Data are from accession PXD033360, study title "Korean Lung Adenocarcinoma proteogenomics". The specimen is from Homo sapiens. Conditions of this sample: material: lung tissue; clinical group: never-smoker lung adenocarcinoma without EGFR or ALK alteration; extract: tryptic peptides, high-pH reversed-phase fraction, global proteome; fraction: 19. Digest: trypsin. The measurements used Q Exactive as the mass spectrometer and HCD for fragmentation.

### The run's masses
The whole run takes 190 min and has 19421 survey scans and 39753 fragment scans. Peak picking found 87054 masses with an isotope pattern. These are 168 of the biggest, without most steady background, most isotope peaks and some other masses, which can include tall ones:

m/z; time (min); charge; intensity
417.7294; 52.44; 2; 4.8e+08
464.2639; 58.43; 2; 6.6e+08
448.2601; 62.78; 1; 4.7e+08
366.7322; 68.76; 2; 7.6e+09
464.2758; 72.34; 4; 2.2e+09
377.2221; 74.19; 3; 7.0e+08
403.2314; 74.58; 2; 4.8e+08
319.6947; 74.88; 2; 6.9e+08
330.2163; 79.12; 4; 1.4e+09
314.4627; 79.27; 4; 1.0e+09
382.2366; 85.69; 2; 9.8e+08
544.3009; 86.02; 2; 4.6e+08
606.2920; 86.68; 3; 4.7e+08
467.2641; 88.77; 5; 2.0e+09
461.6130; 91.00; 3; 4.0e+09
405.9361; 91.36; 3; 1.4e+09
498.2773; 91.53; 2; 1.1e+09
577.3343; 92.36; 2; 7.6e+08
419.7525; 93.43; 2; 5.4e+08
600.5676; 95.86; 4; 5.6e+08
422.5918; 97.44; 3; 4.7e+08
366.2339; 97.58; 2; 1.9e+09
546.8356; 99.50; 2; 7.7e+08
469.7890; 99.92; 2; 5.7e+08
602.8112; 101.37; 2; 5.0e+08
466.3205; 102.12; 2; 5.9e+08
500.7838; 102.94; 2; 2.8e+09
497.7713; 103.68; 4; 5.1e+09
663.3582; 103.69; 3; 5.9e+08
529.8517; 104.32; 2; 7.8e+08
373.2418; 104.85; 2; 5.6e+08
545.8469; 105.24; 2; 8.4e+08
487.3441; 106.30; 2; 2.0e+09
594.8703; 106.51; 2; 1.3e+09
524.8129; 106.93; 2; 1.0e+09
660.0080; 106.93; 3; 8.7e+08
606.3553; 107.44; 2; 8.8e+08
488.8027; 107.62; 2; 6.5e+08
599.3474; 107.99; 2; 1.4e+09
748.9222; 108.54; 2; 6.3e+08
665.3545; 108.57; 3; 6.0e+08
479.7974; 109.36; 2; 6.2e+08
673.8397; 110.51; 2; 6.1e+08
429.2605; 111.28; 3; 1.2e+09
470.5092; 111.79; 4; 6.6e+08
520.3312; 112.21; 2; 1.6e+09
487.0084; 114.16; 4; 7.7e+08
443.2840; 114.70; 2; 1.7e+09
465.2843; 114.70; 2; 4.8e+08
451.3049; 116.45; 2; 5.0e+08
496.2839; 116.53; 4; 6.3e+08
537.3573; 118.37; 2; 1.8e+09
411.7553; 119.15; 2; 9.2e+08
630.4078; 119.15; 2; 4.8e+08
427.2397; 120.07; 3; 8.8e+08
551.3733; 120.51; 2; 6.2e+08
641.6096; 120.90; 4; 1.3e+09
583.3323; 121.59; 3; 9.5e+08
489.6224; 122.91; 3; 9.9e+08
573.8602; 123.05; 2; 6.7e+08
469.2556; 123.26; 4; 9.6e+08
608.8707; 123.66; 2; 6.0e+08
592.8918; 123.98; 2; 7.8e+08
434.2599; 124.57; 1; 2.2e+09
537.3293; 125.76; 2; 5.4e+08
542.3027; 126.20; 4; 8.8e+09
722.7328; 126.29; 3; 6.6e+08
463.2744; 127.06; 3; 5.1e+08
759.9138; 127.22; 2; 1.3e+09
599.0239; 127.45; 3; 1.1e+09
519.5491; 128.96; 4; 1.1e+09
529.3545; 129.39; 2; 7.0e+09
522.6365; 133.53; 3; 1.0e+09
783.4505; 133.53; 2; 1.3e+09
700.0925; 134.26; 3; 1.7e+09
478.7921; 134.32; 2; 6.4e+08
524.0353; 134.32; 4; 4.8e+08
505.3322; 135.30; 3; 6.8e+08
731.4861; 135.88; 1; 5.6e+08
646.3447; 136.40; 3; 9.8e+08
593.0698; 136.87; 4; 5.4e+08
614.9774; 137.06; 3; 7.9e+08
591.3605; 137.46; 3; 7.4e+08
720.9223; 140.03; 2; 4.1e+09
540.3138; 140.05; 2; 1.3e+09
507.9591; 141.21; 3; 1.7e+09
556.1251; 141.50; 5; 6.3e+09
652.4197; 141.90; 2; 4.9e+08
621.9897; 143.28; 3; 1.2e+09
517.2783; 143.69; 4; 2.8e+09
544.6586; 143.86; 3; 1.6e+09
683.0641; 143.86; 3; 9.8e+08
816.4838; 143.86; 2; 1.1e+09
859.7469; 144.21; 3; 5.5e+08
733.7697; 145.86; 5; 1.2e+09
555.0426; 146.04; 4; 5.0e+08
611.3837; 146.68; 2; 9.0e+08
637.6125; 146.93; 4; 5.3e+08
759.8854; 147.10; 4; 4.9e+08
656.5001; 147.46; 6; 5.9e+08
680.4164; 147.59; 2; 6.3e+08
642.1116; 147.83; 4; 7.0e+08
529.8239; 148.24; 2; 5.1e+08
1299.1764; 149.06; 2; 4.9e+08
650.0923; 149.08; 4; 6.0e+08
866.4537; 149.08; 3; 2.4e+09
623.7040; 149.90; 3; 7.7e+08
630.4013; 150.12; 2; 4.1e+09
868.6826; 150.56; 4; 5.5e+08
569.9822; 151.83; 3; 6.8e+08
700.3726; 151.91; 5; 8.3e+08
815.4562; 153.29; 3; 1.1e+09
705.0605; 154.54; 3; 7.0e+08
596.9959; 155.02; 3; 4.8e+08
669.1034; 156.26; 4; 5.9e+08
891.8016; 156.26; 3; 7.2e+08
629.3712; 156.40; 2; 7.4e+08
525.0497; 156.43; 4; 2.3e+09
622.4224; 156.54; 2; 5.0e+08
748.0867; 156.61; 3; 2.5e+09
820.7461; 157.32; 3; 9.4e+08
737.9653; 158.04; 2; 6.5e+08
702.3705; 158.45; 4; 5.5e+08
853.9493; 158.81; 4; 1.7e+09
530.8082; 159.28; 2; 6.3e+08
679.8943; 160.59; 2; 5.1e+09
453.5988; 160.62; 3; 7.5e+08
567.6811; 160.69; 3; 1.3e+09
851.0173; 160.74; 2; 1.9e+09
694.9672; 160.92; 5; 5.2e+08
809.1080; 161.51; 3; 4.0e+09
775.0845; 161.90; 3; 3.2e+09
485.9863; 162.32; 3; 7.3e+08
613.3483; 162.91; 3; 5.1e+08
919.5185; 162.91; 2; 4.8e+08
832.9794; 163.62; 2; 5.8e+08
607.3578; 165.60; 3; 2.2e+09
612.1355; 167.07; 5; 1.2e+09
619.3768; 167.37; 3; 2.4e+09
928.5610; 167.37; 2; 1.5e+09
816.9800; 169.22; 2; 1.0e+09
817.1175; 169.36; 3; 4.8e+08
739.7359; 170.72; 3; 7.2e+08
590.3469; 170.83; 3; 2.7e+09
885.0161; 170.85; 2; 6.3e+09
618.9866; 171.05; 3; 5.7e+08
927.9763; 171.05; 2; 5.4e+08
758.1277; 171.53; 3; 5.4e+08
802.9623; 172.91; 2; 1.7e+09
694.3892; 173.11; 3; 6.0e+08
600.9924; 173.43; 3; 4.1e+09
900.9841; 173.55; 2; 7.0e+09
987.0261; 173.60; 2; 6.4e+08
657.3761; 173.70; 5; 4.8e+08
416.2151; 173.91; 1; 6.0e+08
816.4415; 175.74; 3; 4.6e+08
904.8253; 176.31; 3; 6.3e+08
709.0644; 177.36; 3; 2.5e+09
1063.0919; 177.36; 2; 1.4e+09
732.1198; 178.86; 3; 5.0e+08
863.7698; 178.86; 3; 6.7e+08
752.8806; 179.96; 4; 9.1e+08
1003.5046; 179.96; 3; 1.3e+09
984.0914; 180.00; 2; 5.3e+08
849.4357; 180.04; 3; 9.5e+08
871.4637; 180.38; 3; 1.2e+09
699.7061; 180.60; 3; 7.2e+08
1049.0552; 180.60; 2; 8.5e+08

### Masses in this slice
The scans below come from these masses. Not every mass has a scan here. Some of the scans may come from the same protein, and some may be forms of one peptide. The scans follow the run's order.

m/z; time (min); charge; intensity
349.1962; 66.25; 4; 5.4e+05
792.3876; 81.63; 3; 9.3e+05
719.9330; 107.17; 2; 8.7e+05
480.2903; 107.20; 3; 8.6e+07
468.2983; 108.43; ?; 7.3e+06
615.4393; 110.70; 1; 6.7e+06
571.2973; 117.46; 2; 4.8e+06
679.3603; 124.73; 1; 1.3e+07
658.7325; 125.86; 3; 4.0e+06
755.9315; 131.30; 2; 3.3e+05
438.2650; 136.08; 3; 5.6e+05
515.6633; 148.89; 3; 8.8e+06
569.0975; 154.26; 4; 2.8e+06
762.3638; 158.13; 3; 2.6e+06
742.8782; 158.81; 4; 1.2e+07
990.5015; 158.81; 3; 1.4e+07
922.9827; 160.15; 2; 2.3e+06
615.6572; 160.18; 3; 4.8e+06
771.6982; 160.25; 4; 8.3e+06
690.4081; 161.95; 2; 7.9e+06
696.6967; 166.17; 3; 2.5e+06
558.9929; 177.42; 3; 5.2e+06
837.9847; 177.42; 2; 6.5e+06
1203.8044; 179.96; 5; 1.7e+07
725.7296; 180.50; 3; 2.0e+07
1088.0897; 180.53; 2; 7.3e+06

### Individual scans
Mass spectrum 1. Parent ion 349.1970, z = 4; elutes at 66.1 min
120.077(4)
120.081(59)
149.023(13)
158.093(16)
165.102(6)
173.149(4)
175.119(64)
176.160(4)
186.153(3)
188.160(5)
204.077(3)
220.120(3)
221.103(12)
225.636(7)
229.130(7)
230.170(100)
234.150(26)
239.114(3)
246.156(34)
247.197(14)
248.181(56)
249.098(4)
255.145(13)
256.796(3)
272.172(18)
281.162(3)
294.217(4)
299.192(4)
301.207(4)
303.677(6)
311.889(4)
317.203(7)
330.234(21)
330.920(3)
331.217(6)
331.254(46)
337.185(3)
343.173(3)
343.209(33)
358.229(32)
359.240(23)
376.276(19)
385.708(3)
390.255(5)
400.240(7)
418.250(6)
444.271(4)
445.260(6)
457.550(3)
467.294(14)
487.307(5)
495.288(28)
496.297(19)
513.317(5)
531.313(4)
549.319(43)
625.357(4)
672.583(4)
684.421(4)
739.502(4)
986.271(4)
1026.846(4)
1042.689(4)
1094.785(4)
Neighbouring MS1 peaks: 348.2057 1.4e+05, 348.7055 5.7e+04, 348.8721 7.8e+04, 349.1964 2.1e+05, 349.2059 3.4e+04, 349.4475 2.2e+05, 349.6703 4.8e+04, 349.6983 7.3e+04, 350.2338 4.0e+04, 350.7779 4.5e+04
Fragment annotation:
y1 +R: 175.12
y2 +A: 246.16
y3 +L: 359.24
y4 +H: 496.30
b1 +(tmt)-Q: 358.23
b2 +H: 495.29
b4++ +FQ: 385.71
y1-NH3: 158.09
y2-NH3: 229.13
a1: 330.23
a2: 467.29
imm. F: 120.08
tag ion: 230.17
Proposed sequence: (tmt)-QHFQQHLAR
Posterior probability: 99%
From: Deubiquitinating protein VCPIP1 (VCPIP1, Q96JH7)

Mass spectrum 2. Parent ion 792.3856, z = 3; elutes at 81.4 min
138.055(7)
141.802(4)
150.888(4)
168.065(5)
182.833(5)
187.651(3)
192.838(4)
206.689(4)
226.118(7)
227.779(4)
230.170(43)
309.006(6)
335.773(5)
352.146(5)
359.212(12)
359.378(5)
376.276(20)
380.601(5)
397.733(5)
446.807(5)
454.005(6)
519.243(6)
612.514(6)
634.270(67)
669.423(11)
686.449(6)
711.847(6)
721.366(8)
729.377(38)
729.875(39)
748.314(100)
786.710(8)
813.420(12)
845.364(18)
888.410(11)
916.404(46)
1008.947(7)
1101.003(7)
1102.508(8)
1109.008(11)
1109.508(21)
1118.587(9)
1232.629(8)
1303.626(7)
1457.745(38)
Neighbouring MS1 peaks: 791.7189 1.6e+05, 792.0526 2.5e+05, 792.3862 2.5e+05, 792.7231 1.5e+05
Fragment annotation:
y1 +K(tmt): 376.28
y4 +PGR: 686.45
y9: 1118.59
y10 +N: 1232.63
y12 +PQ: 1457.75
y12++: 729.38
y14++ +PA: 813.42
b1 +(tmt)-E: 359.21
b2 +C(cam): 519.24
b3 +D: 634.27
b4 +N: 748.31
b5 +P: 845.36
b6 +A: 916.40
y4-NH3: 669.42
a6: 888.41
internal-PQ: 226.12
tag ion: 230.17
y12++ iso1: 729.88
Proposed sequence: (tmt)-EC(cam)DNPAPQNGGASC(cam)PGRK(tmt) selected as M+2
Posterior probability: 99%
From: Complement component C8 alpha chain (C8A, P07357)

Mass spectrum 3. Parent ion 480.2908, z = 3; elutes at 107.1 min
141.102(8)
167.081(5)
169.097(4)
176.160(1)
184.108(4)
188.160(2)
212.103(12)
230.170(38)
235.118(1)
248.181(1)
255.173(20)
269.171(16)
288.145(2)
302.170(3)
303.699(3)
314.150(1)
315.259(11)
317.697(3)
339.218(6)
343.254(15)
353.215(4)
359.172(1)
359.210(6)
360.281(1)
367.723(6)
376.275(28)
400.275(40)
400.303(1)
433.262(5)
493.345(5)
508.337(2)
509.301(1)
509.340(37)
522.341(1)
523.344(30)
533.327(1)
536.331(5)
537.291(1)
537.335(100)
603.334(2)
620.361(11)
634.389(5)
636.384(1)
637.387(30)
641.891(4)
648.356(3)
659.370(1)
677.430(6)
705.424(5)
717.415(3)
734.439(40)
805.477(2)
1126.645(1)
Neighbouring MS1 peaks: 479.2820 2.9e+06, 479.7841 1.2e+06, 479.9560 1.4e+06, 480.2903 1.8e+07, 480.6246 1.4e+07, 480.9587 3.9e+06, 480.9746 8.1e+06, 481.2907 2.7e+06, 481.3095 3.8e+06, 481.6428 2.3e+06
Fragment annotation:
y1 +K(tmt): 376.28
y2 +F: 523.34
y3 +N: 637.39
y4 +P: 734.44
y4++: 367.72
y5 +A: 805.48
b1 +(tmt)-I: 343.25
b2 +G: 400.28
b3 +H: 537.34
b3++: 269.17
b4 +P: 634.39
b4++: 317.70
b5 +A: 705.42
b5++: 353.22
y3-NH3: 620.36
y4-NH3: 717.42
y4-NH3++: 359.21
a1: 315.26
a3: 509.34
a5: 677.43
internal-PA-CO: 141.10
internal-PA: 169.10
internal-PN-CO: 184.11
internal-PN: 212.10
internal-HP: 235.12
internal-PNF: 359.17
tag ion: 230.17
Proposed sequence: (tmt)-IGHPAPNFK(tmt)
Posterior probability: 99%
From: Peroxiredoxin-1 (PRDX1, Q06830)

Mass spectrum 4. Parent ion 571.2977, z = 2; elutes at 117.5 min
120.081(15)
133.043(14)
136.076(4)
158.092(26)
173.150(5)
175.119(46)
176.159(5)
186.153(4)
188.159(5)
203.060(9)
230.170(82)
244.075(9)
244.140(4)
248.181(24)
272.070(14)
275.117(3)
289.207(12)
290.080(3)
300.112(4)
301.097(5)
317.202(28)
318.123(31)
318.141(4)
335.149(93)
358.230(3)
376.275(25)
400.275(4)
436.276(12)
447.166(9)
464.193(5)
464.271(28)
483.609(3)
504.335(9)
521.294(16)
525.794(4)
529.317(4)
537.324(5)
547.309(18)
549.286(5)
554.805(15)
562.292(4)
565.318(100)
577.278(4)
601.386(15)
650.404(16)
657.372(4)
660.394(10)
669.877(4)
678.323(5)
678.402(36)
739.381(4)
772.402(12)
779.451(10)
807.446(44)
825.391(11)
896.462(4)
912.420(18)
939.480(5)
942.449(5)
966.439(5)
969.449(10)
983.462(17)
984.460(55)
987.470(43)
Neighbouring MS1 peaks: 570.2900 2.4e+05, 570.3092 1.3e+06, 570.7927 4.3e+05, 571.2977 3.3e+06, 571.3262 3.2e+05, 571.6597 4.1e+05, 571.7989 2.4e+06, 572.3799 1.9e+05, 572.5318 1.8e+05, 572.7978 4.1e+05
Fragment annotation:
y1 +R: 175.12
y2 +C(cam): 335.15
y3 +E: 464.19
y4 +I: 577.28
y5 +T: 678.32
y6 +F: 825.39
b1 +(tmt)-S: 317.20
b2 +F: 464.27
b3 +T: 565.32
b4 +I: 678.40
b5 +E: 807.45
y1-NH3: 158.09
y2-NH3: 318.12
y3-NH3: 447.17
b3-H2O: 547.31
b4-H2O: 660.39
a1: 289.21
a2: 436.28
a3: 537.32
a4: 650.40
a5: 779.45
prec-H2O++: 562.29
internal-EC(cam)-H2O: 272.07
internal-EC(cam): 290.08
imm. F: 120.08
imm. C(cam): 133.04
tag ion: 230.17
Proposed sequence: (tmt)-SFTIEC(cam)R
Posterior probability: 99%
From: Intercellular adhesion molecule 2 (ICAM2, P13598)

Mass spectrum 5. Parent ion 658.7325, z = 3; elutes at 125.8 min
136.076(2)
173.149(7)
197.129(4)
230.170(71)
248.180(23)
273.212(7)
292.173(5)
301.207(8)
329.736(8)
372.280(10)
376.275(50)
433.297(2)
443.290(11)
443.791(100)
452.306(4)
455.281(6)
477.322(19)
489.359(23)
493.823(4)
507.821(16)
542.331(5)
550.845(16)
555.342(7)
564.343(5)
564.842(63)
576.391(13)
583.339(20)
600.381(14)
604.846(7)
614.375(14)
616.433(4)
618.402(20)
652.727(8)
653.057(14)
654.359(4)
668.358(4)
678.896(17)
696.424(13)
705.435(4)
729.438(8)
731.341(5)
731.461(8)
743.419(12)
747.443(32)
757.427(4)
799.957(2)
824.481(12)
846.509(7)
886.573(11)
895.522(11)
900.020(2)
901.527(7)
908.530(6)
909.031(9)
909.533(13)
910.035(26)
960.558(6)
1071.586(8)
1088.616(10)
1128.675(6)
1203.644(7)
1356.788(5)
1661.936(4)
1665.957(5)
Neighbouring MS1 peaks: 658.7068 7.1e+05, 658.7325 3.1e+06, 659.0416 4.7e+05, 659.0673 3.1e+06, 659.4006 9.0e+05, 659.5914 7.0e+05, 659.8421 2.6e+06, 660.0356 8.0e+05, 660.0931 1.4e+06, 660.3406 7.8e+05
Fragment annotation:
y1 +K(tmt): 376.28
y2 +L: 489.36
y3 +E: 618.40
y4 +E: 747.44
y5 +V: 846.51
y6 +N: 960.56
y7 +Q: 1088.62
y8 +D: 1203.64
b1 +(tmt)-A: 301.21
b2++ +K(tmt): 329.74
b4 +ID: 886.57
b4++: 443.79
b5++ +Q: 507.82
b6 +N: 1128.68
b6++: 564.84
b7++ +V: 614.38
b8 +E: 1356.79
b8++: 678.90
b9++ +E: 743.42
b10++ +L: 799.96
y4-H2O: 729.44
y7-NH3: 1071.59
a1: 273.21
prec-H2O+++: 652.73
prec-NH3+++: 653.06
tag ion: 230.17
Proposed sequence: (tmt)-AK(tmt)IDQNVEELK(tmt)
Posterior probability: 99%
From: Apolipoprotein A-IV (APOA4, P06727)

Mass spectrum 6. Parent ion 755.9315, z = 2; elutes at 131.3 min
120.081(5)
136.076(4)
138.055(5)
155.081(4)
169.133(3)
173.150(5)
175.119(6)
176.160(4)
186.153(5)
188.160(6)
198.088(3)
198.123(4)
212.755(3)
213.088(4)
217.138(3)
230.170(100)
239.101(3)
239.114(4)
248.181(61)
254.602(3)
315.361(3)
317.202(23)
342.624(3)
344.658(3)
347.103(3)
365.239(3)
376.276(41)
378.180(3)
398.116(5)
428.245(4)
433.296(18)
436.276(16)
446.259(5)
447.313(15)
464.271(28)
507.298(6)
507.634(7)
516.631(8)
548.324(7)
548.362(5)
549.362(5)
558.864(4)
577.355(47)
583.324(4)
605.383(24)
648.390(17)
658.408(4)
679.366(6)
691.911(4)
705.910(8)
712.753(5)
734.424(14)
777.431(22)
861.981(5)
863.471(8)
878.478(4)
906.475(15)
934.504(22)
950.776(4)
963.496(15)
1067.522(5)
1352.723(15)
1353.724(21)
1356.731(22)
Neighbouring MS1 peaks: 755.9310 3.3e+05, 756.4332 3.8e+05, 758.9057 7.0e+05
Fragment annotation:
y1 +K(tmt): 376.28
y2 +A: 447.31
y3 +T: 548.36
y4 +G: 605.38
y5 +E: 734.42
y6 +E: 863.47
y7 +A: 934.50
b1 +(tmt)-S: 317.20
b2 +F: 464.27
b3 +L: 577.36
b4 +A: 648.39
b5 +E: 777.43
b6 +E: 906.48
b7 +G: 963.50
b2-H2O: 446.26
a2: 436.28
a3: 549.36
a6: 878.48
imm. F: 120.08
tag ion: 230.17
Proposed sequence: (tmt)-SFLAEEGTAK(tmt)
Posterior probability: 99%
From: N-acetylgalactosamine kinase (GALK2, Q01415)

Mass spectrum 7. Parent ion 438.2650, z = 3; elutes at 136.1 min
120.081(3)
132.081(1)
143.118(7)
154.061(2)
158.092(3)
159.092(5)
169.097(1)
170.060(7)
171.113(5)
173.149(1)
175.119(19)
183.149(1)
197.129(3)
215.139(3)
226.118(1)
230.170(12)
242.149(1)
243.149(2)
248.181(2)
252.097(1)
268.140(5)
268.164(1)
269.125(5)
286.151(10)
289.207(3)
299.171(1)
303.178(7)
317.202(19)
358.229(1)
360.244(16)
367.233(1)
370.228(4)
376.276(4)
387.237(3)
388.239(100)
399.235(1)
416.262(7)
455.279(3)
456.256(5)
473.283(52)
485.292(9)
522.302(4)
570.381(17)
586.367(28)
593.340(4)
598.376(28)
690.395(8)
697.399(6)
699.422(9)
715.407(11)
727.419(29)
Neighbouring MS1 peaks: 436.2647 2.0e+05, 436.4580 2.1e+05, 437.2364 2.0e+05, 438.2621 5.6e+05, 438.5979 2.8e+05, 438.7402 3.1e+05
Fragment annotation:
y1 +R: 175.12
y2 +Q: 303.18
y3 +L: 416.26
y4 +G: 473.28
y5 +I: 586.37
y6 +E: 715.41
b1 +(tmt)-S: 317.20
b2 +A: 388.24
b3 +P: 485.29
b4 +L: 598.38
b5 +E: 727.42
y1-NH3: 158.09
y2-NH3: 286.15
y3-NH3: 399.24
y4-NH3: 456.26
y6-H2O: 697.40
b2-H2O: 370.23
a1: 289.21
a2: 360.24
a4: 570.38
a5: 699.42
internal-IG-CO: 143.12
internal-AP: 169.10
internal-IG: 171.11
internal-LQ: 242.15
internal-GLQ: 299.17
tag ion: 230.17
Proposed sequence: (tmt)-SAPLEIGLQR
Posterior probability: 99%
From: Parafibromin (CDC73, Q6P1J9)

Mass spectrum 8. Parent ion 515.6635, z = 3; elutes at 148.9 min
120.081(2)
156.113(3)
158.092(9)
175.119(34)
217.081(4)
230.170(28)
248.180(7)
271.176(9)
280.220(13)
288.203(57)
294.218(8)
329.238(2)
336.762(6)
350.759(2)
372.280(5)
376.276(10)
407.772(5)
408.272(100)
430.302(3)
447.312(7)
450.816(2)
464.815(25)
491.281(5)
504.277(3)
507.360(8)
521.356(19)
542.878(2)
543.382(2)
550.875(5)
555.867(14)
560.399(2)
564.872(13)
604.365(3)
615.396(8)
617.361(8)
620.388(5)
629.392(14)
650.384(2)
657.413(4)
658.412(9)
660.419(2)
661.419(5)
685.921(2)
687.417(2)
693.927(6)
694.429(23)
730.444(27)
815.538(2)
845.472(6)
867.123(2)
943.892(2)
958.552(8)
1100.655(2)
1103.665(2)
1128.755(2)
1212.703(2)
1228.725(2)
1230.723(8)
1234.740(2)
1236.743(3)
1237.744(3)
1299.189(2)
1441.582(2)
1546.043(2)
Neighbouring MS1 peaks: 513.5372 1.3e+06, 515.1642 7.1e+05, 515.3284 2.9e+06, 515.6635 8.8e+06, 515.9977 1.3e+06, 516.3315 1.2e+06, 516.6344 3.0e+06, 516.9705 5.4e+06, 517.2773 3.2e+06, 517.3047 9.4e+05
Fragment annotation:
y1 +R: 175.12
y2 +L: 288.20
y4 +SE: 504.28
y5 +I: 617.36
y6 +L: 730.44
y7 +D: 845.47
y8 +L: 958.55
b1++ +(tmt)-K(tmt): 294.22
b2++ +L: 350.76
b3 +D: 815.54
b3++: 408.27
b4++ +L: 464.82
b5++ +I: 521.36
b6++ +S: 564.87
b7++ +E: 629.39
y1-NH3: 158.09
y2-NH3: 271.18
b6-H2O++: 555.87
b7-H2O++: 620.39
internal-SE: 217.08
tag ion: 230.17
Proposed sequence: (tmt)-K(tmt)LDLISELR
Posterior probability: 99%
From: WASH complex subunit 4 (WASHC4, Q2M389)

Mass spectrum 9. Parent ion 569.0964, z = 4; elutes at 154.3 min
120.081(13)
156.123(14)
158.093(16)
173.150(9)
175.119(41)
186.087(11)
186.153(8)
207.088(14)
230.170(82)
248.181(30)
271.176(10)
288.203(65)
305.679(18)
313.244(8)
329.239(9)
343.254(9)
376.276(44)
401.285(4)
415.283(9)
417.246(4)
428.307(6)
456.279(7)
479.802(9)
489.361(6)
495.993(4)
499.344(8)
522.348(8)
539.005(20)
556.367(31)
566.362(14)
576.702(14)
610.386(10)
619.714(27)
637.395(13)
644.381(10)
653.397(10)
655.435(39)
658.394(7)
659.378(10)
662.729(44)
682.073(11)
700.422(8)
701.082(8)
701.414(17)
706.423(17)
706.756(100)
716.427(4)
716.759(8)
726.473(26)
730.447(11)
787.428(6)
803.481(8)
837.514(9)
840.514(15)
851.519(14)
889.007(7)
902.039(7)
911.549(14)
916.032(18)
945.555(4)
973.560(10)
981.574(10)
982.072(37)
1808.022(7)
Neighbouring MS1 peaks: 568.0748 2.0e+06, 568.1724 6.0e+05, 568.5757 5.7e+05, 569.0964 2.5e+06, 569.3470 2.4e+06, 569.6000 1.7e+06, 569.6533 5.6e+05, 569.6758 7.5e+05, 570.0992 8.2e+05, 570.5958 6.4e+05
Fragment annotation:
y1 +R: 175.12
y2 +L: 288.20
y3 +E: 417.25
y5 +LE: 659.38
y9++: 658.39
y11++ +EE: 787.43
y12+++ +K(tmt): 644.38
b1 +(tmt)-L: 343.25
b3++ +K(tmt)E: 415.28
b4++ +E: 479.80
b7+++ +IGK(tmt): 495.99
b8+++ +E: 539.01
b9+++ +L: 576.70
b10+++ +E: 619.71
b11+++ +E: 662.73
b12+++ +L: 700.42
y1-NH3: 158.09
y2-NH3: 271.18
tag ion: 230.17
Proposed sequence: (tmt)-LK(tmt)EEIGK(tmt)ELEELR
Posterior probability: 99%
From: Apolipoprotein A-IV (APOA4, P06727)

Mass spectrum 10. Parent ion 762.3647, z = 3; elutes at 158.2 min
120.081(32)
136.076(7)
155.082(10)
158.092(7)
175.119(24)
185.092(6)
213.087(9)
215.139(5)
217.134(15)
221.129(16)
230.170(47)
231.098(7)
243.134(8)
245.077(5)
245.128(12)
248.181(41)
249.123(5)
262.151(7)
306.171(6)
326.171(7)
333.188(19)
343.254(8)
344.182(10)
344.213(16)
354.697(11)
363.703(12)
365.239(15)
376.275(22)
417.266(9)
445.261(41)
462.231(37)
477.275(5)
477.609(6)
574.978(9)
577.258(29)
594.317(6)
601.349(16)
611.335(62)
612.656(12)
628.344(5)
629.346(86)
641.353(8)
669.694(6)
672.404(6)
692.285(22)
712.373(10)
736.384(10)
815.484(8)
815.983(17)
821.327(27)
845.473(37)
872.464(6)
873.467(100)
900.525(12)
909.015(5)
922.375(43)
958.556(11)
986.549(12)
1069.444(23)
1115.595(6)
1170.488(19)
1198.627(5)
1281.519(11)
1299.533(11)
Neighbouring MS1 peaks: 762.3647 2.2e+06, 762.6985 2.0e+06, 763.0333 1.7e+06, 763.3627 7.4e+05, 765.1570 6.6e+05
Fragment annotation:
y1 +R: 175.12
y2 +S: 262.15
y3 +A: 333.19
y4 +E: 462.23
y5 +D: 577.26
y6 +D: 692.29
y7 +E: 821.33
y8 +T: 922.38
y9 +F: 1069.44
y10 +T: 1170.49
y11 +E: 1299.53
b1 +(tmt)-N: 344.21
b2 +T: 445.26
b4 +PS: 629.35
b6 +PF: 873.47
b7 +I: 986.55
b8 +E: 1115.60
y1-NH3: 158.09
y2-NH3: 245.13
y11-H2O: 1281.52
b4-H2O: 611.34
b9-H2O: 1198.63
a2: 417.27
a4: 601.35
a6: 845.47
a7: 958.56
internal-PS: 185.09
internal-ET-H2O: 213.09
internal-IE-CO: 215.14
internal-TF-CO: 221.13
internal-ET: 231.10
internal-IE: 243.13
internal-ED: 245.08
internal-TF: 249.12
internal-IET-H2O: 326.17
internal-IET: 344.18
imm. F: 120.08
tag ion: 230.17
Proposed sequence: (tmt)-NTPSPFIETFTEDDEASR
Posterior probability: 99%
From: Glutamate--cysteine ligase catalytic subunit (GCLC, P48506)

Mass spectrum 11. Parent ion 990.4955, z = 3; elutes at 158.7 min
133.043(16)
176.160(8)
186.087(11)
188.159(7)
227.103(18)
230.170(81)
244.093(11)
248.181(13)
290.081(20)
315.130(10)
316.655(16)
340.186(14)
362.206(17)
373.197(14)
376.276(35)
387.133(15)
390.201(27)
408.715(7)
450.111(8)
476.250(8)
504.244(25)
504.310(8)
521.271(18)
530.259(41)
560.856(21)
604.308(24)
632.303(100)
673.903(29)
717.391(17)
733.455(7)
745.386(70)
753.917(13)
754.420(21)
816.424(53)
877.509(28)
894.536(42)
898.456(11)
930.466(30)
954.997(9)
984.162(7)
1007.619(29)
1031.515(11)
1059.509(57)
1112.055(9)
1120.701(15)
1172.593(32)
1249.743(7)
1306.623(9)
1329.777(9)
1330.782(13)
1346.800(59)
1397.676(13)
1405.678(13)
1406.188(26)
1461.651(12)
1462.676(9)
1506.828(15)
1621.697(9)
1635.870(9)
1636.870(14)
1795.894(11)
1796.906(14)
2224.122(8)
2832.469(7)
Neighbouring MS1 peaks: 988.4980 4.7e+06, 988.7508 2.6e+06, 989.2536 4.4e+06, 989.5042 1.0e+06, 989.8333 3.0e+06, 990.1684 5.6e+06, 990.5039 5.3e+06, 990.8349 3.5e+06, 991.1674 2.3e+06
Fragment annotation:
y1 +K(tmt): 376.28
y6: 894.54
y7 +L: 1007.62
y7++: 504.31
y8 +L: 1120.70
y8++: 560.86
y9 +E: 1249.74
y10 +P: 1346.80
y10++: 673.90
y11 +C(cam): 1506.83
y11++: 753.92
y12 +E: 1635.87
y13 +C(cam): 1795.89
y13++: 898.46
y14++ +L: 955.00
y17++ +ANE: 1112.06
b1 +(tmt)-C(cam): 390.20
b2 +N: 504.24
b3 +Q: 632.30
b4 +I: 745.39
b5 +A: 816.42
b6 +N: 930.47
b7 +E: 1059.51
b8 +L: 1172.59
b11 +C(cam)EC(cam): 1621.70
y4-NH3: 733.46
y6-NH3: 877.51
y10-NH3: 1329.78
a1: 362.21
a2: 476.25
a3: 604.31
a4: 717.39
a7: 1031.52
prec-NH3+++: 984.16
internal-AN: 186.09
internal-PE: 227.10
internal-NE: 244.09
internal-C(cam)E: 290.08
internal-ANE: 315.13
internal-PEL: 340.19
internal-EC(cam)P: 387.13
internal-C(cam)EC(cam): 450.11
imm. C(cam): 133.04
tag ion: 230.17
y11++ iso1: 754.42
y10-NH3 iso1: 1330.78
y12 iso1: 1636.87
y13 iso1: 1796.91
Proposed sequence: (tmt)-C(cam)NQIANELC(cam)EC(cam)PELLGSAFRK(tmt) selected as M+2
Posterior probability: 90%
From: Glutamate--cysteine ligase catalytic subunit (GCLC, P48506)

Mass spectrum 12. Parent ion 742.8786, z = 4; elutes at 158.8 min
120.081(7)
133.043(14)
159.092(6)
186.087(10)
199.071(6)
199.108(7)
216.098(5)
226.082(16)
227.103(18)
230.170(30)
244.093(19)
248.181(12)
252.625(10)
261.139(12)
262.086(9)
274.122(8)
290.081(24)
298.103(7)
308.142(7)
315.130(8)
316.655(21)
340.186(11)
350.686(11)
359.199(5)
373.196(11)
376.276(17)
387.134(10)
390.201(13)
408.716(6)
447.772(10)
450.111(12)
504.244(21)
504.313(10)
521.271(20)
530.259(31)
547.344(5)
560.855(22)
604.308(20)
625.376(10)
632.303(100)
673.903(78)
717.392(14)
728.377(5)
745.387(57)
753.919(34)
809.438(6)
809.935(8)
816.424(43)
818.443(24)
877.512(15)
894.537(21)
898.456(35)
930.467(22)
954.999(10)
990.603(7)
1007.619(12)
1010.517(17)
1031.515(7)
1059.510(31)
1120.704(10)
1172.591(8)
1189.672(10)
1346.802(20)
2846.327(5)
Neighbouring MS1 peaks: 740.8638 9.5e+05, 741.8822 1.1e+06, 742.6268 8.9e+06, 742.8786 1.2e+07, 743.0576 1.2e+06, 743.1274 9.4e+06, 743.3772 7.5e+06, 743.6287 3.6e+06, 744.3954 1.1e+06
Fragment annotation:
y1 +K(tmt): 376.28
y6: 894.54
y6++: 447.77
y7 +L: 1007.62
y7++: 504.31
y8 +L: 1120.70
y8++: 560.86
y9++ +E: 625.38
y10 +P: 1346.80
y10++: 673.90
y11++ +C(cam): 753.92
y12++ +E: 818.44
y13++ +C(cam): 898.46
y14++ +L: 955.00
b1 +(tmt)-C(cam): 390.20
b2 +N: 504.24
b3 +Q: 632.30
b4 +I: 745.39
b5 +A: 816.42
b6 +N: 930.47
b7 +E: 1059.51
b8 +L: 1172.59
y6-NH3: 877.51
y7-NH3: 990.60
y12-H2O++: 809.44
y15-H2O++: 1010.52
a3: 604.31
a4: 717.39
a7: 1031.52
internal-AN: 186.09
internal-PE-CO: 199.11
internal-GSA: 216.10
internal-NE-H2O: 226.08
internal-PE: 227.10
internal-NE: 244.09
internal-C(cam)E-CO: 262.09
internal-LC(cam): 274.12
internal-C(cam)E: 290.08
internal-ANE: 315.13
internal-PEL: 340.19
internal-EC(cam)P: 387.13
internal-C(cam)EC(cam): 450.11
imm. F: 120.08
imm. C(cam): 133.04
tag ion: 230.17
y12-H2O++ iso1: 809.94
Proposed sequence: (tmt)-C(cam)NQIANELC(cam)EC(cam)PELLGSAFRK(tmt) selected as M+1
Posterior probability: 99%
From: Glutamate--cysteine ligase catalytic subunit (GCLC, P48506)

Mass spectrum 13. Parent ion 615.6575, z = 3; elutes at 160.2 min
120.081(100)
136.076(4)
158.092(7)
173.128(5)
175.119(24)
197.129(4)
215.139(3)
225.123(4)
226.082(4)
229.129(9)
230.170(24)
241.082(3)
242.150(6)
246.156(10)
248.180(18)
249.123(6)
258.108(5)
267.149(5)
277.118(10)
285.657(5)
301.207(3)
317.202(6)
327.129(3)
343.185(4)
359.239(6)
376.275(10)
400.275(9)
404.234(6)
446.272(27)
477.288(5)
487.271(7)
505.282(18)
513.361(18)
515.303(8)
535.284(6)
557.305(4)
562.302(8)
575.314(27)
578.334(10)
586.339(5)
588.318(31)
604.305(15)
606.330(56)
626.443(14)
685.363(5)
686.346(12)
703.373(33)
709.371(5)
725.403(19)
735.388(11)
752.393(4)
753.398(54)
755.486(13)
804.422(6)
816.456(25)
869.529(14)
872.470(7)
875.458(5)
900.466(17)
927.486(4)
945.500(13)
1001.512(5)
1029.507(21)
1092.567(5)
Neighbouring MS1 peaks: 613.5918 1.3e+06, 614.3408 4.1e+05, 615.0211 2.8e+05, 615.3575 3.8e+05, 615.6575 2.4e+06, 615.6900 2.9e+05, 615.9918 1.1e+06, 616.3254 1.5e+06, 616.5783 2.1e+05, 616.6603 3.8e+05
Fragment annotation:
y1 +R: 175.12
y2 +A: 246.16
y3 +I: 359.24
y4 +S: 446.27
y5 +E: 575.31
y6 +Q: 703.37
y7 +L: 816.46
y8 +E: 945.50
y9 +F: 1092.57
b1 +(tmt)-S: 317.20
b2 +S: 404.23
b3 +T: 505.28
b4 +T: 606.33
b5 +F: 753.40
b6 +F: 900.47
b7 +E: 1029.51
y1-NH3: 158.09
y2-NH3: 229.13
y5-H2O: 557.31
y6-H2O: 685.36
y6-NH3: 686.35
y6-H2O++: 343.19
y8-H2O: 927.49
b3-H2O: 487.27
b4-H2O: 588.32
b5-H2O: 735.39
a3: 477.29
a4: 578.33
a5: 725.40
a6: 872.47
a7: 1001.51
internal-LQ: 242.15
internal-TF: 249.12
internal-QE: 258.11
internal-FE: 277.12
imm. F: 120.08
tag ion: 230.17
Proposed sequence: (tmt)-SSTTFFELQESIAR
Posterior probability: 99%
From: Deubiquitinating protein VCPIP1 (VCPIP1, Q96JH7)

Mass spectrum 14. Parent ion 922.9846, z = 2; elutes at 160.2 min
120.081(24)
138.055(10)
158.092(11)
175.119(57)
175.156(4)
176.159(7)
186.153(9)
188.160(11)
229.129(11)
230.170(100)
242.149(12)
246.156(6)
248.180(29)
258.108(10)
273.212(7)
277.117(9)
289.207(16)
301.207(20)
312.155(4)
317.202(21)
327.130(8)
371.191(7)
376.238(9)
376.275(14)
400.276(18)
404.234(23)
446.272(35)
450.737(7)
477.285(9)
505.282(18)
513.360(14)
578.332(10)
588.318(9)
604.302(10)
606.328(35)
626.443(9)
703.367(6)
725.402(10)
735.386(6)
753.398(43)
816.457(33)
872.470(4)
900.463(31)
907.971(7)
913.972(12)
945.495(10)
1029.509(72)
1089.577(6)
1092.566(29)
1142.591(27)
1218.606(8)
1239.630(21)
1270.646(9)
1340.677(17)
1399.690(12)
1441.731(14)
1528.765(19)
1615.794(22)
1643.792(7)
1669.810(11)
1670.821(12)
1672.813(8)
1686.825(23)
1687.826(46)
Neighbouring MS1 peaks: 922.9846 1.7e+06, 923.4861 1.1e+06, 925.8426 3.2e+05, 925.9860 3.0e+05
The same neutral mass as scan 13, at another charge and at about the same time. The peaks in common include scan 13's b7, y1, y2, y4, y6, y7, y8 and y9.
Fragment annotation:
y1 +R: 175.12
y2 +A: 246.16
y4 +SI: 446.27
y6 +QE: 703.37
y7 +L: 816.46
y8 +E: 945.50
y9 +F: 1092.57
y10 +F: 1239.63
y11 +T: 1340.68
y12 +T: 1441.73
y13 +S: 1528.77
b1 +(tmt)-S: 317.20
b2 +S: 404.23
b3 +T: 505.28
b4 +T: 606.33
b5 +F: 753.40
b6 +F: 900.46
b7 +E: 1029.51
b8 +L: 1142.59
b9 +Q: 1270.65
b10 +E: 1399.69
y1-NH3: 158.09
y2-NH3: 229.13
b4-H2O: 588.32
b5-H2O: 735.39
a1: 289.21
a2: 376.24
a3: 477.29
a4: 578.33
a5: 725.40
a6: 872.47
prec-H2O++: 913.97
internal-LQ: 242.15
internal-QE: 258.11
internal-FE: 277.12
internal-ELQ: 371.19
imm. F: 120.08
tag ion: 230.17
Proposed sequence: (tmt)-SSTTFFELQESIAR
Posterior probability: 99%
From: Deubiquitinating protein VCPIP1 (VCPIP1, Q96JH7)

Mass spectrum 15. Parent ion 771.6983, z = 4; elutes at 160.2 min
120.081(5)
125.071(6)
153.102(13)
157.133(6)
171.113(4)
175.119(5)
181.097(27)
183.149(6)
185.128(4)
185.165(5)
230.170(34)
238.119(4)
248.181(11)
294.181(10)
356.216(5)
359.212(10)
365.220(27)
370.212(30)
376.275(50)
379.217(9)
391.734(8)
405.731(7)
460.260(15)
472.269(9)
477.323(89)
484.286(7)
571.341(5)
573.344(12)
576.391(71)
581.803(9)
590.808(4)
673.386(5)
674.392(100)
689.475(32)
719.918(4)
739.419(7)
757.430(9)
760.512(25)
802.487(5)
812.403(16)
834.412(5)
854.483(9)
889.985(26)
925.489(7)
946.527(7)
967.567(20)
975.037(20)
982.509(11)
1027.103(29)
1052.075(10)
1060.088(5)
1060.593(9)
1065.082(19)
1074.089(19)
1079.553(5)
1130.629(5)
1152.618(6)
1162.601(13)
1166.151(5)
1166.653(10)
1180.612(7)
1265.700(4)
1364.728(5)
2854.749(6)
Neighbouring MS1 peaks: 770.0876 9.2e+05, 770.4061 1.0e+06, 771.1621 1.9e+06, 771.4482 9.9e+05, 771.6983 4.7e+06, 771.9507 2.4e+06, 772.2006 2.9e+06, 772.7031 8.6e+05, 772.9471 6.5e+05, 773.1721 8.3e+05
Fragment annotation:
y1 +K(tmt): 376.28
y2 +T: 477.32
y3 +V: 576.39
y4 +I: 689.48
y5 +A: 760.51
y17++: 1027.10
b1 +(tmt)-E: 359.21
b2 +T: 460.26
b3 +L: 573.34
b5-CH4SO: 757.43
b6-CH4SO: 854.48
b7-CH4SO: 967.57
internal-PFAR: 472.27
imm. F: 120.08
tag ion: 230.17
Proposed sequence: (tmt)-ETLM(ox)TPIPFARPQDLGPTIAIVTK(tmt)
Posterior probability: 90%
From: TBC1 domain family member 5 (TBC1D5, Q92609)

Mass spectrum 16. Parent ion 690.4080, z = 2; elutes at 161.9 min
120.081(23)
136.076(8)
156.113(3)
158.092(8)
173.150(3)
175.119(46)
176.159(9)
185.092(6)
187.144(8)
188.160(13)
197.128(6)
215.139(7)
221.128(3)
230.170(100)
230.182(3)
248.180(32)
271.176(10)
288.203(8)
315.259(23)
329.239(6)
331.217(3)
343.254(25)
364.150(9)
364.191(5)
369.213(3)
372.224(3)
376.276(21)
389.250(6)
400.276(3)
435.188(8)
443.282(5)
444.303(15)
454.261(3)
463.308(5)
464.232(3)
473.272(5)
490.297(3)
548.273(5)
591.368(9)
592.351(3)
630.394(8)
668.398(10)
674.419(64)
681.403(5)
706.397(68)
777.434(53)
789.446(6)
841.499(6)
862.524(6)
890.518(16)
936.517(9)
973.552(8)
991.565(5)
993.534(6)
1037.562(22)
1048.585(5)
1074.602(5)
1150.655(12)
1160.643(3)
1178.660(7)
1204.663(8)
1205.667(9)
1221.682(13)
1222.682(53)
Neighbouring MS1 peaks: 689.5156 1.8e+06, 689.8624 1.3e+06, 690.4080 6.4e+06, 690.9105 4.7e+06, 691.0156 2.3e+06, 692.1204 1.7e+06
Fragment annotation:
y1 +R: 175.12
y2 +I: 288.20
y3 +T: 389.25
y4 +T: 490.30
y6 +AI: 674.42
y7 +D: 789.45
y8 +F: 936.52
y9 +T: 1037.56
b1 +(tmt)-L: 343.25
b2 +T: 444.30
b3 +F: 591.37
b4 +D: 706.40
b5 +A: 777.43
b6 +I: 890.52
b7 +T: 991.57
y1-NH3: 158.09
y2-NH3: 271.18
y3-NH3: 372.22
y4-NH3: 473.27
b7-H2O: 973.55
b8-H2O: 1074.60
a1: 315.26
a6: 862.52
prec-H2O++: 681.40
internal-IT-CO: 187.14
internal-IT-H2O: 197.13
internal-IT: 215.14
internal-TFD: 364.15
internal-TFDA: 435.19
imm. F: 120.08
tag ion: 230.17
Proposed sequence: (tmt)-LTFDAITTIR
Posterior probability: 50%
Runners-up: (tmt)-LTFDAITTLR, probability 50%
Leucine and isoleucine cannot be told apart here.
From: Interstitial collagenase (MMP1, P03956) (or a close relative)

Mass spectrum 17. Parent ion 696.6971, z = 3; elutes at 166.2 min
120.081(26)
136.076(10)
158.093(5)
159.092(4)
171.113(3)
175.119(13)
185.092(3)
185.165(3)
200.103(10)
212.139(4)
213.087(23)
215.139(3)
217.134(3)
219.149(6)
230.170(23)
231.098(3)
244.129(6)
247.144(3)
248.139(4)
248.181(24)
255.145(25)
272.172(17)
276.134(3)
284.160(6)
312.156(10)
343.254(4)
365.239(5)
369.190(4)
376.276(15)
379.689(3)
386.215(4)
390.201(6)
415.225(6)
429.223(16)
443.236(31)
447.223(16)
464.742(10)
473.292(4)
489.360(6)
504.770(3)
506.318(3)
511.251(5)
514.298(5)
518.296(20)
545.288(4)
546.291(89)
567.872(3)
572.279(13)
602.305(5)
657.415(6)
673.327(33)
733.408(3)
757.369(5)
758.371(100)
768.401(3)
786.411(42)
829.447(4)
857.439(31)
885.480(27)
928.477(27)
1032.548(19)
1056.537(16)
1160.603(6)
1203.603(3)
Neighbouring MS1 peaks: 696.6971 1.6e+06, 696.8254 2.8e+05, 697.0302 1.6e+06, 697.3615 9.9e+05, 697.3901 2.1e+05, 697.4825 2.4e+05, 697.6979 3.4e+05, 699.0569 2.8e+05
Fragment annotation:
y1 +R: 175.12
y2 +P: 272.17
y3 +N: 386.22
y4 +G: 443.24
y5 +E: 572.28
y6 +T: 673.33
y7 +L: 786.41
y8 +V: 885.48
y9 +F: 1032.55
y10 +Q: 1160.60
b1 +(tmt)-C(cam): 390.20
b2 +G: 447.22
b3 +V: 546.29
b5 +PD: 758.37
b6 +V: 857.44
b7 +A: 928.48
b8 +Q: 1056.54
b9 +F: 1203.60
y1-NH3: 158.09
y2-NH3: 255.15
y3-NH3: 369.19
y7-H2O: 768.40
a3: 518.30
a6: 829.45
internal-VA: 171.11
internal-PD-CO: 185.09
internal-AQ: 200.10
internal-PD: 213.09
internal-LT: 215.14
internal-FV-CO: 219.15
internal-TE: 231.10
internal-FV: 247.14
internal-QF-CO: 248.14
internal-QF: 276.13
internal-VPD: 312.16
internal-PDVAQ: 511.25
imm. F: 120.08
tag ion: 230.17
Proposed sequence: (tmt)-C(cam)GVPDVAQFVLTEGNPR
Posterior probability: 99%
From: Interstitial collagenase (MMP1, P03956)

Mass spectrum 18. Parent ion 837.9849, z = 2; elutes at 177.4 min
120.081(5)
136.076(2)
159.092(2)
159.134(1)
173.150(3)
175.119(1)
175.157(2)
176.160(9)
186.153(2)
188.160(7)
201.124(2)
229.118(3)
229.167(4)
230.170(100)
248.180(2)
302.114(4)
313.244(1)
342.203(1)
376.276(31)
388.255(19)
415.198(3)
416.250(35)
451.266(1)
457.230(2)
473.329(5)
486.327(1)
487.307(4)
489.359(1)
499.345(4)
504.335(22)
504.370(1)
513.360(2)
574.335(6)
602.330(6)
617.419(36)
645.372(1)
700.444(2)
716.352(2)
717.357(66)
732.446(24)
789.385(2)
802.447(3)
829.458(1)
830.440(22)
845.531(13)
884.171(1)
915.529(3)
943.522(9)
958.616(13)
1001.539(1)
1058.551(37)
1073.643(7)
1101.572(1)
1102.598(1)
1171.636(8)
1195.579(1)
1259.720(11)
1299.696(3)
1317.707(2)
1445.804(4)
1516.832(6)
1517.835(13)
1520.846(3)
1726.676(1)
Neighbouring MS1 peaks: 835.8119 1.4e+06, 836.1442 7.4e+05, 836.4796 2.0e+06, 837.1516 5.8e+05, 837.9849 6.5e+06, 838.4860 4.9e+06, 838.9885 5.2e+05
Fragment annotation:
y1 +K(tmt): 376.28
y2 +Q: 504.34
y3 +I: 617.42
y4 +D: 732.45
y5 +I: 845.53
y6 +I: 958.62
y7 +D: 1073.64
y8 +W: 1259.72
b1 +(tmt)-W: 416.25
b2 +W: 602.33
b3 +D: 717.36
b4 +I: 830.44
b5 +I: 943.52
b6 +D: 1058.55
b7 +I: 1171.64
b8 +Q: 1299.70
y2-H2O: 486.33
y2-NH3: 487.31
a1: 388.26
a2: 574.34
a4: 802.45
a5: 915.53
internal-DI-CO: 201.12
internal-DI: 229.12
internal-WD: 302.11
internal-DII: 342.20
internal-WDI: 415.20
internal-DIID: 457.23
imm. W: 159.09
tag ion: 230.17
Proposed sequence: (tmt)-WWDIIDIQK(tmt)
Posterior probability: 99%
From: Alpha-mannosidase 2 (MAN2A1, Q16706)

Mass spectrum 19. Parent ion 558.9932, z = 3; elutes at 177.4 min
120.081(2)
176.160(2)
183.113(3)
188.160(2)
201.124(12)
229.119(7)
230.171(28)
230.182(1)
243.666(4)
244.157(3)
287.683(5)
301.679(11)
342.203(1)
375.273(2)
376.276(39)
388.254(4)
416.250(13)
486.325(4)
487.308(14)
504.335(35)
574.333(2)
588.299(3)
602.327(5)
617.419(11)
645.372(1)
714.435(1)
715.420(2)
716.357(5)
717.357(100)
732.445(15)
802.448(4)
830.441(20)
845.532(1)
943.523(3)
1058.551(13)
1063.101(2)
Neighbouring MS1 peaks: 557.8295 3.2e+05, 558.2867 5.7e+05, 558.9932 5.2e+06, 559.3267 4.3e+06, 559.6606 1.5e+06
The same neutral mass as scan 18, in a different charge state and at about the same time. Shared peaks include scan 18's b4, b5, b6, y1, y2, y3, y4 and y5.
Fragment annotation:
y1 +K(tmt): 376.28
y2 +Q: 504.34
y3 +I: 617.42
y4 +D: 732.45
y5 +I: 845.53
b1 +(tmt)-W: 416.25
b2 +W: 602.33
b3 +D: 717.36
b4 +I: 830.44
b5 +I: 943.52
b6 +D: 1058.55
y2-H2O: 486.33
y2-NH3: 487.31
y2-NH3++: 244.16
y4-H2O: 714.44
y4-NH3: 715.42
a1: 388.25
a2: 574.33
a4: 802.45
internal-DI-CO: 201.12
internal-DI: 229.12
internal-DII: 342.20
tag ion: 230.17
Proposed sequence: (tmt)-WWDIIDIQK(tmt)
Posterior probability: 99%
From: Alpha-mannosidase 2 (MAN2A1, Q16706)

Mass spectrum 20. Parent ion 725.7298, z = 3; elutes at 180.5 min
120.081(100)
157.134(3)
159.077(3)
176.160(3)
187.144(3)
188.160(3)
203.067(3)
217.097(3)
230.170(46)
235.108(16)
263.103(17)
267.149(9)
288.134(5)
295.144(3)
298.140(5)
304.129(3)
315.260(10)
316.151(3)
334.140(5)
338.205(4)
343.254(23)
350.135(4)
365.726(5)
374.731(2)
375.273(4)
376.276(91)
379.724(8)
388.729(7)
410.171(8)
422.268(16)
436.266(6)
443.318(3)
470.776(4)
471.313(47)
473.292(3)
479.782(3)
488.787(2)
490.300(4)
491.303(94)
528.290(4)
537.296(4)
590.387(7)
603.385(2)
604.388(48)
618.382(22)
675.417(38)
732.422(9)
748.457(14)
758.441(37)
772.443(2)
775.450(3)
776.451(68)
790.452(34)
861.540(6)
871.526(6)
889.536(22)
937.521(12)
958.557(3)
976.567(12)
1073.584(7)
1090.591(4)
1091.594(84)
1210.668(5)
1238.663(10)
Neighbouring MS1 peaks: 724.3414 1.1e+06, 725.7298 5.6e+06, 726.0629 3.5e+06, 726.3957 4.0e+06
Fragment annotation:
y1 +K(tmt): 376.28
y2 +D: 491.30
y3 +L: 604.39
y5 +DA: 790.45
y6 +F: 937.52
b1 +(tmt)-I: 343.25
b2 +Q: 471.31
b3 +F: 618.38
b5 +GT: 776.45
b6 +L: 889.54
b7 +S: 976.57
b8 +D: 1091.59
b9 +F: 1238.66
y2-H2O: 473.29
y5-H2O: 772.44
b5-H2O: 758.44
b6-H2O: 871.53
b7-H2O: 958.56
b8-H2O: 1073.58
a1: 315.26
a2: 443.32
a3: 590.39
a5: 748.46
a6: 861.54
a9: 1210.67
internal-GT: 159.08
internal-SD: 203.07
internal-DF-CO: 235.11
internal-DF: 263.10
internal-FF-CO: 267.15
internal-FF: 295.14
internal-LSD-H2O: 298.14
internal-LSD: 316.15
internal-FDA: 334.14
internal-SDF: 350.14
internal-DFF: 410.17
imm. F: 120.08
tag ion: 230.17
Proposed sequence: (tmt)-IQFGTLSDFFDALDK(tmt)
Posterior probability: 99%
From: Alpha-mannosidase 2 (MAN2A1, Q16706)

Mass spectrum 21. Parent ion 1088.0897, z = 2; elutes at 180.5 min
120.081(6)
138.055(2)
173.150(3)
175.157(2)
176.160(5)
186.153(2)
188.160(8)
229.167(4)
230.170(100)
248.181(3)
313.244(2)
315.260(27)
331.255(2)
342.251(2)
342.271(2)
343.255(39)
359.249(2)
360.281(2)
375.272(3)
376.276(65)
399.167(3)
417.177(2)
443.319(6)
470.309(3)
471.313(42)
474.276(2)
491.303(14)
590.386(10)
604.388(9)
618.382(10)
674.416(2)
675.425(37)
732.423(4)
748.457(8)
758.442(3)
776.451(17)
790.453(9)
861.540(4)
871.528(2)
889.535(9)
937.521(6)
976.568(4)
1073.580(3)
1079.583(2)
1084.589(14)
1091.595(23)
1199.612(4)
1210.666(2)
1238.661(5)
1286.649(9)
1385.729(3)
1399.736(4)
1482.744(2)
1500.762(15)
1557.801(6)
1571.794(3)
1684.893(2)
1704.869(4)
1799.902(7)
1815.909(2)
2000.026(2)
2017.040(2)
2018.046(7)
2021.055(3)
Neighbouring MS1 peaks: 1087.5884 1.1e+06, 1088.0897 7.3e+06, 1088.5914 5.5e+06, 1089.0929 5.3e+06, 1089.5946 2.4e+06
The same neutral mass as scan 20, at another charge and at about the same time. The peaks in common include that scan's b7, b8, b9, y1, y2, y3, y5 and y6.
Fragment annotation:
y1 +K(tmt): 376.28
y2 +D: 491.30
y3 +L: 604.39
y4 +A: 675.43
y5 +D: 790.45
y6 +F: 937.52
y7 +F: 1084.59
y8 +D: 1199.61
y9 +S: 1286.65
y10 +L: 1399.74
y12 +GT: 1557.80
y13 +F: 1704.87
b1 +(tmt)-I: 343.26
b2 +Q: 471.31
b3 +F: 618.38
b5 +GT: 776.45
b6 +L: 889.54
b7 +S: 976.57
b8 +D: 1091.60
b9 +F: 1238.66
b10 +F: 1385.73
b11 +D: 1500.76
b12 +A: 1571.79
b13 +L: 1684.89
b14 +D: 1799.90
y1-NH3: 359.25
y2-NH3: 474.28
y14-NH3: 1815.91
b5-H2O: 758.44
b6-H2O: 871.53
b8-H2O: 1073.58
b11-H2O: 1482.74
a1: 315.26
a2: 443.32
a3: 590.39
a5: 748.46
a6: 861.54
a9: 1210.67
prec-NH3++: 1079.58
imm. F: 120.08
tag ion: 230.17
Proposed sequence: (tmt)-IQFGTLSDFFDALDK(tmt)
Posterior probability: 99%
From: Alpha-mannosidase 2 (MAN2A1, Q16706)

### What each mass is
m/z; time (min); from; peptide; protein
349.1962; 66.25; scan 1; (tmt)-QHFQQHLAR; VCPIP1
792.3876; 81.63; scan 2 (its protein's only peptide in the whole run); (tmt)-EC(cam)DNPAPQNGGASC(cam)PGRK(tmt) selected as M+2; C8A (rests on one peptide)
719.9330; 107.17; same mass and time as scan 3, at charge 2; (tmt)-IGHPAPNFK(tmt); PRDX1
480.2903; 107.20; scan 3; (tmt)-IGHPAPNFK(tmt); PRDX1
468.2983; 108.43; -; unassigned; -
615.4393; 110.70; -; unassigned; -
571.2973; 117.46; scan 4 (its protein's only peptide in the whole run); (tmt)-SFTIEC(cam)R; ICAM2 (rests on one peptide)
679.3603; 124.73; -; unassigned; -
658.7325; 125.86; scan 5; (tmt)-AK(tmt)IDQNVEELK(tmt); APOA4
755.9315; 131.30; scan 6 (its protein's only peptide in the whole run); (tmt)-SFLAEEGTAK(tmt); GALK2 (rests on one peptide)
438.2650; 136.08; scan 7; (tmt)-SAPLEIGLQR; CDC73
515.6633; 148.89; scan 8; (tmt)-K(tmt)LDLISELR; WASHC4
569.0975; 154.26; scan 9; (tmt)-LK(tmt)EEIGK(tmt)ELEELR; APOA4
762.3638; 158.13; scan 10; (tmt)-NTPSPFIETFTEDDEASR; GCLC
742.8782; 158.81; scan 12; (tmt)-C(cam)NQIANELC(cam)EC(cam)PELLGSAFRK(tmt) selected as M+1; GCLC
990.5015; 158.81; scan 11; (tmt)-C(cam)NQIANELC(cam)EC(cam)PELLGSAFRK(tmt) selected as M+2; GCLC
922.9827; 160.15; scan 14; (tmt)-SSTTFFELQESIAR; VCPIP1
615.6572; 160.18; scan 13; (tmt)-SSTTFFELQESIAR; VCPIP1
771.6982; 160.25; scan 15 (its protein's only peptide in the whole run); (tmt)-ETLM(ox)TPIPFARPQDLGPTIAIVTK(tmt); TBC1D5 (rests on one peptide)
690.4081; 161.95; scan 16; (tmt)-LTFDAITTIR (I or L uncertain); MMP1 (or a close relative)
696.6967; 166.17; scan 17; (tmt)-C(cam)GVPDVAQFVLTEGNPR; MMP1
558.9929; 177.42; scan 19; (tmt)-WWDIIDIQK(tmt); MAN2A1
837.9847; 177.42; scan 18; (tmt)-WWDIIDIQK(tmt); MAN2A1
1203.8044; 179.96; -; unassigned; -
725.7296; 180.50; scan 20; (tmt)-IQFGTLSDFFDALDK(tmt); MAN2A1
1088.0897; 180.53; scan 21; (tmt)-IQFGTLSDFFDALDK(tmt); MAN2A1

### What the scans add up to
- Scans 1, 13 and 14: 2 peptides of Deubiquitinating protein VCPIP1 (VCPIP1, Q96JH7). These scans cover residues 244-252 and 793-806 of its 1222 residues.
- Scans 5 and 9: 2 peptides of Apolipoprotein A-IV (APOA4, P06727). These scans cover residues 98-110 and 188-198 of its 396 residues.
- Scans 10, 11 and 12: 2 peptides of Glutamate--cysteine ligase catalytic subunit (GCLC, P48506). These scans cover residues 212-229 and 605-625 of its 637 residues.
- Scans 16 and 17: 2 peptides of Interstitial collagenase (MMP1, P03956). These scans cover residues 92-108 and 282-291 of its 469 residues. 1 of the peptides could also come from a close relative.
- Scans 18, 19, 20 and 21: 2 peptides of Alpha-mannosidase 2 (MAN2A1, Q16706). These scans cover residues 222-230 and 459-473 of its 1144 residues.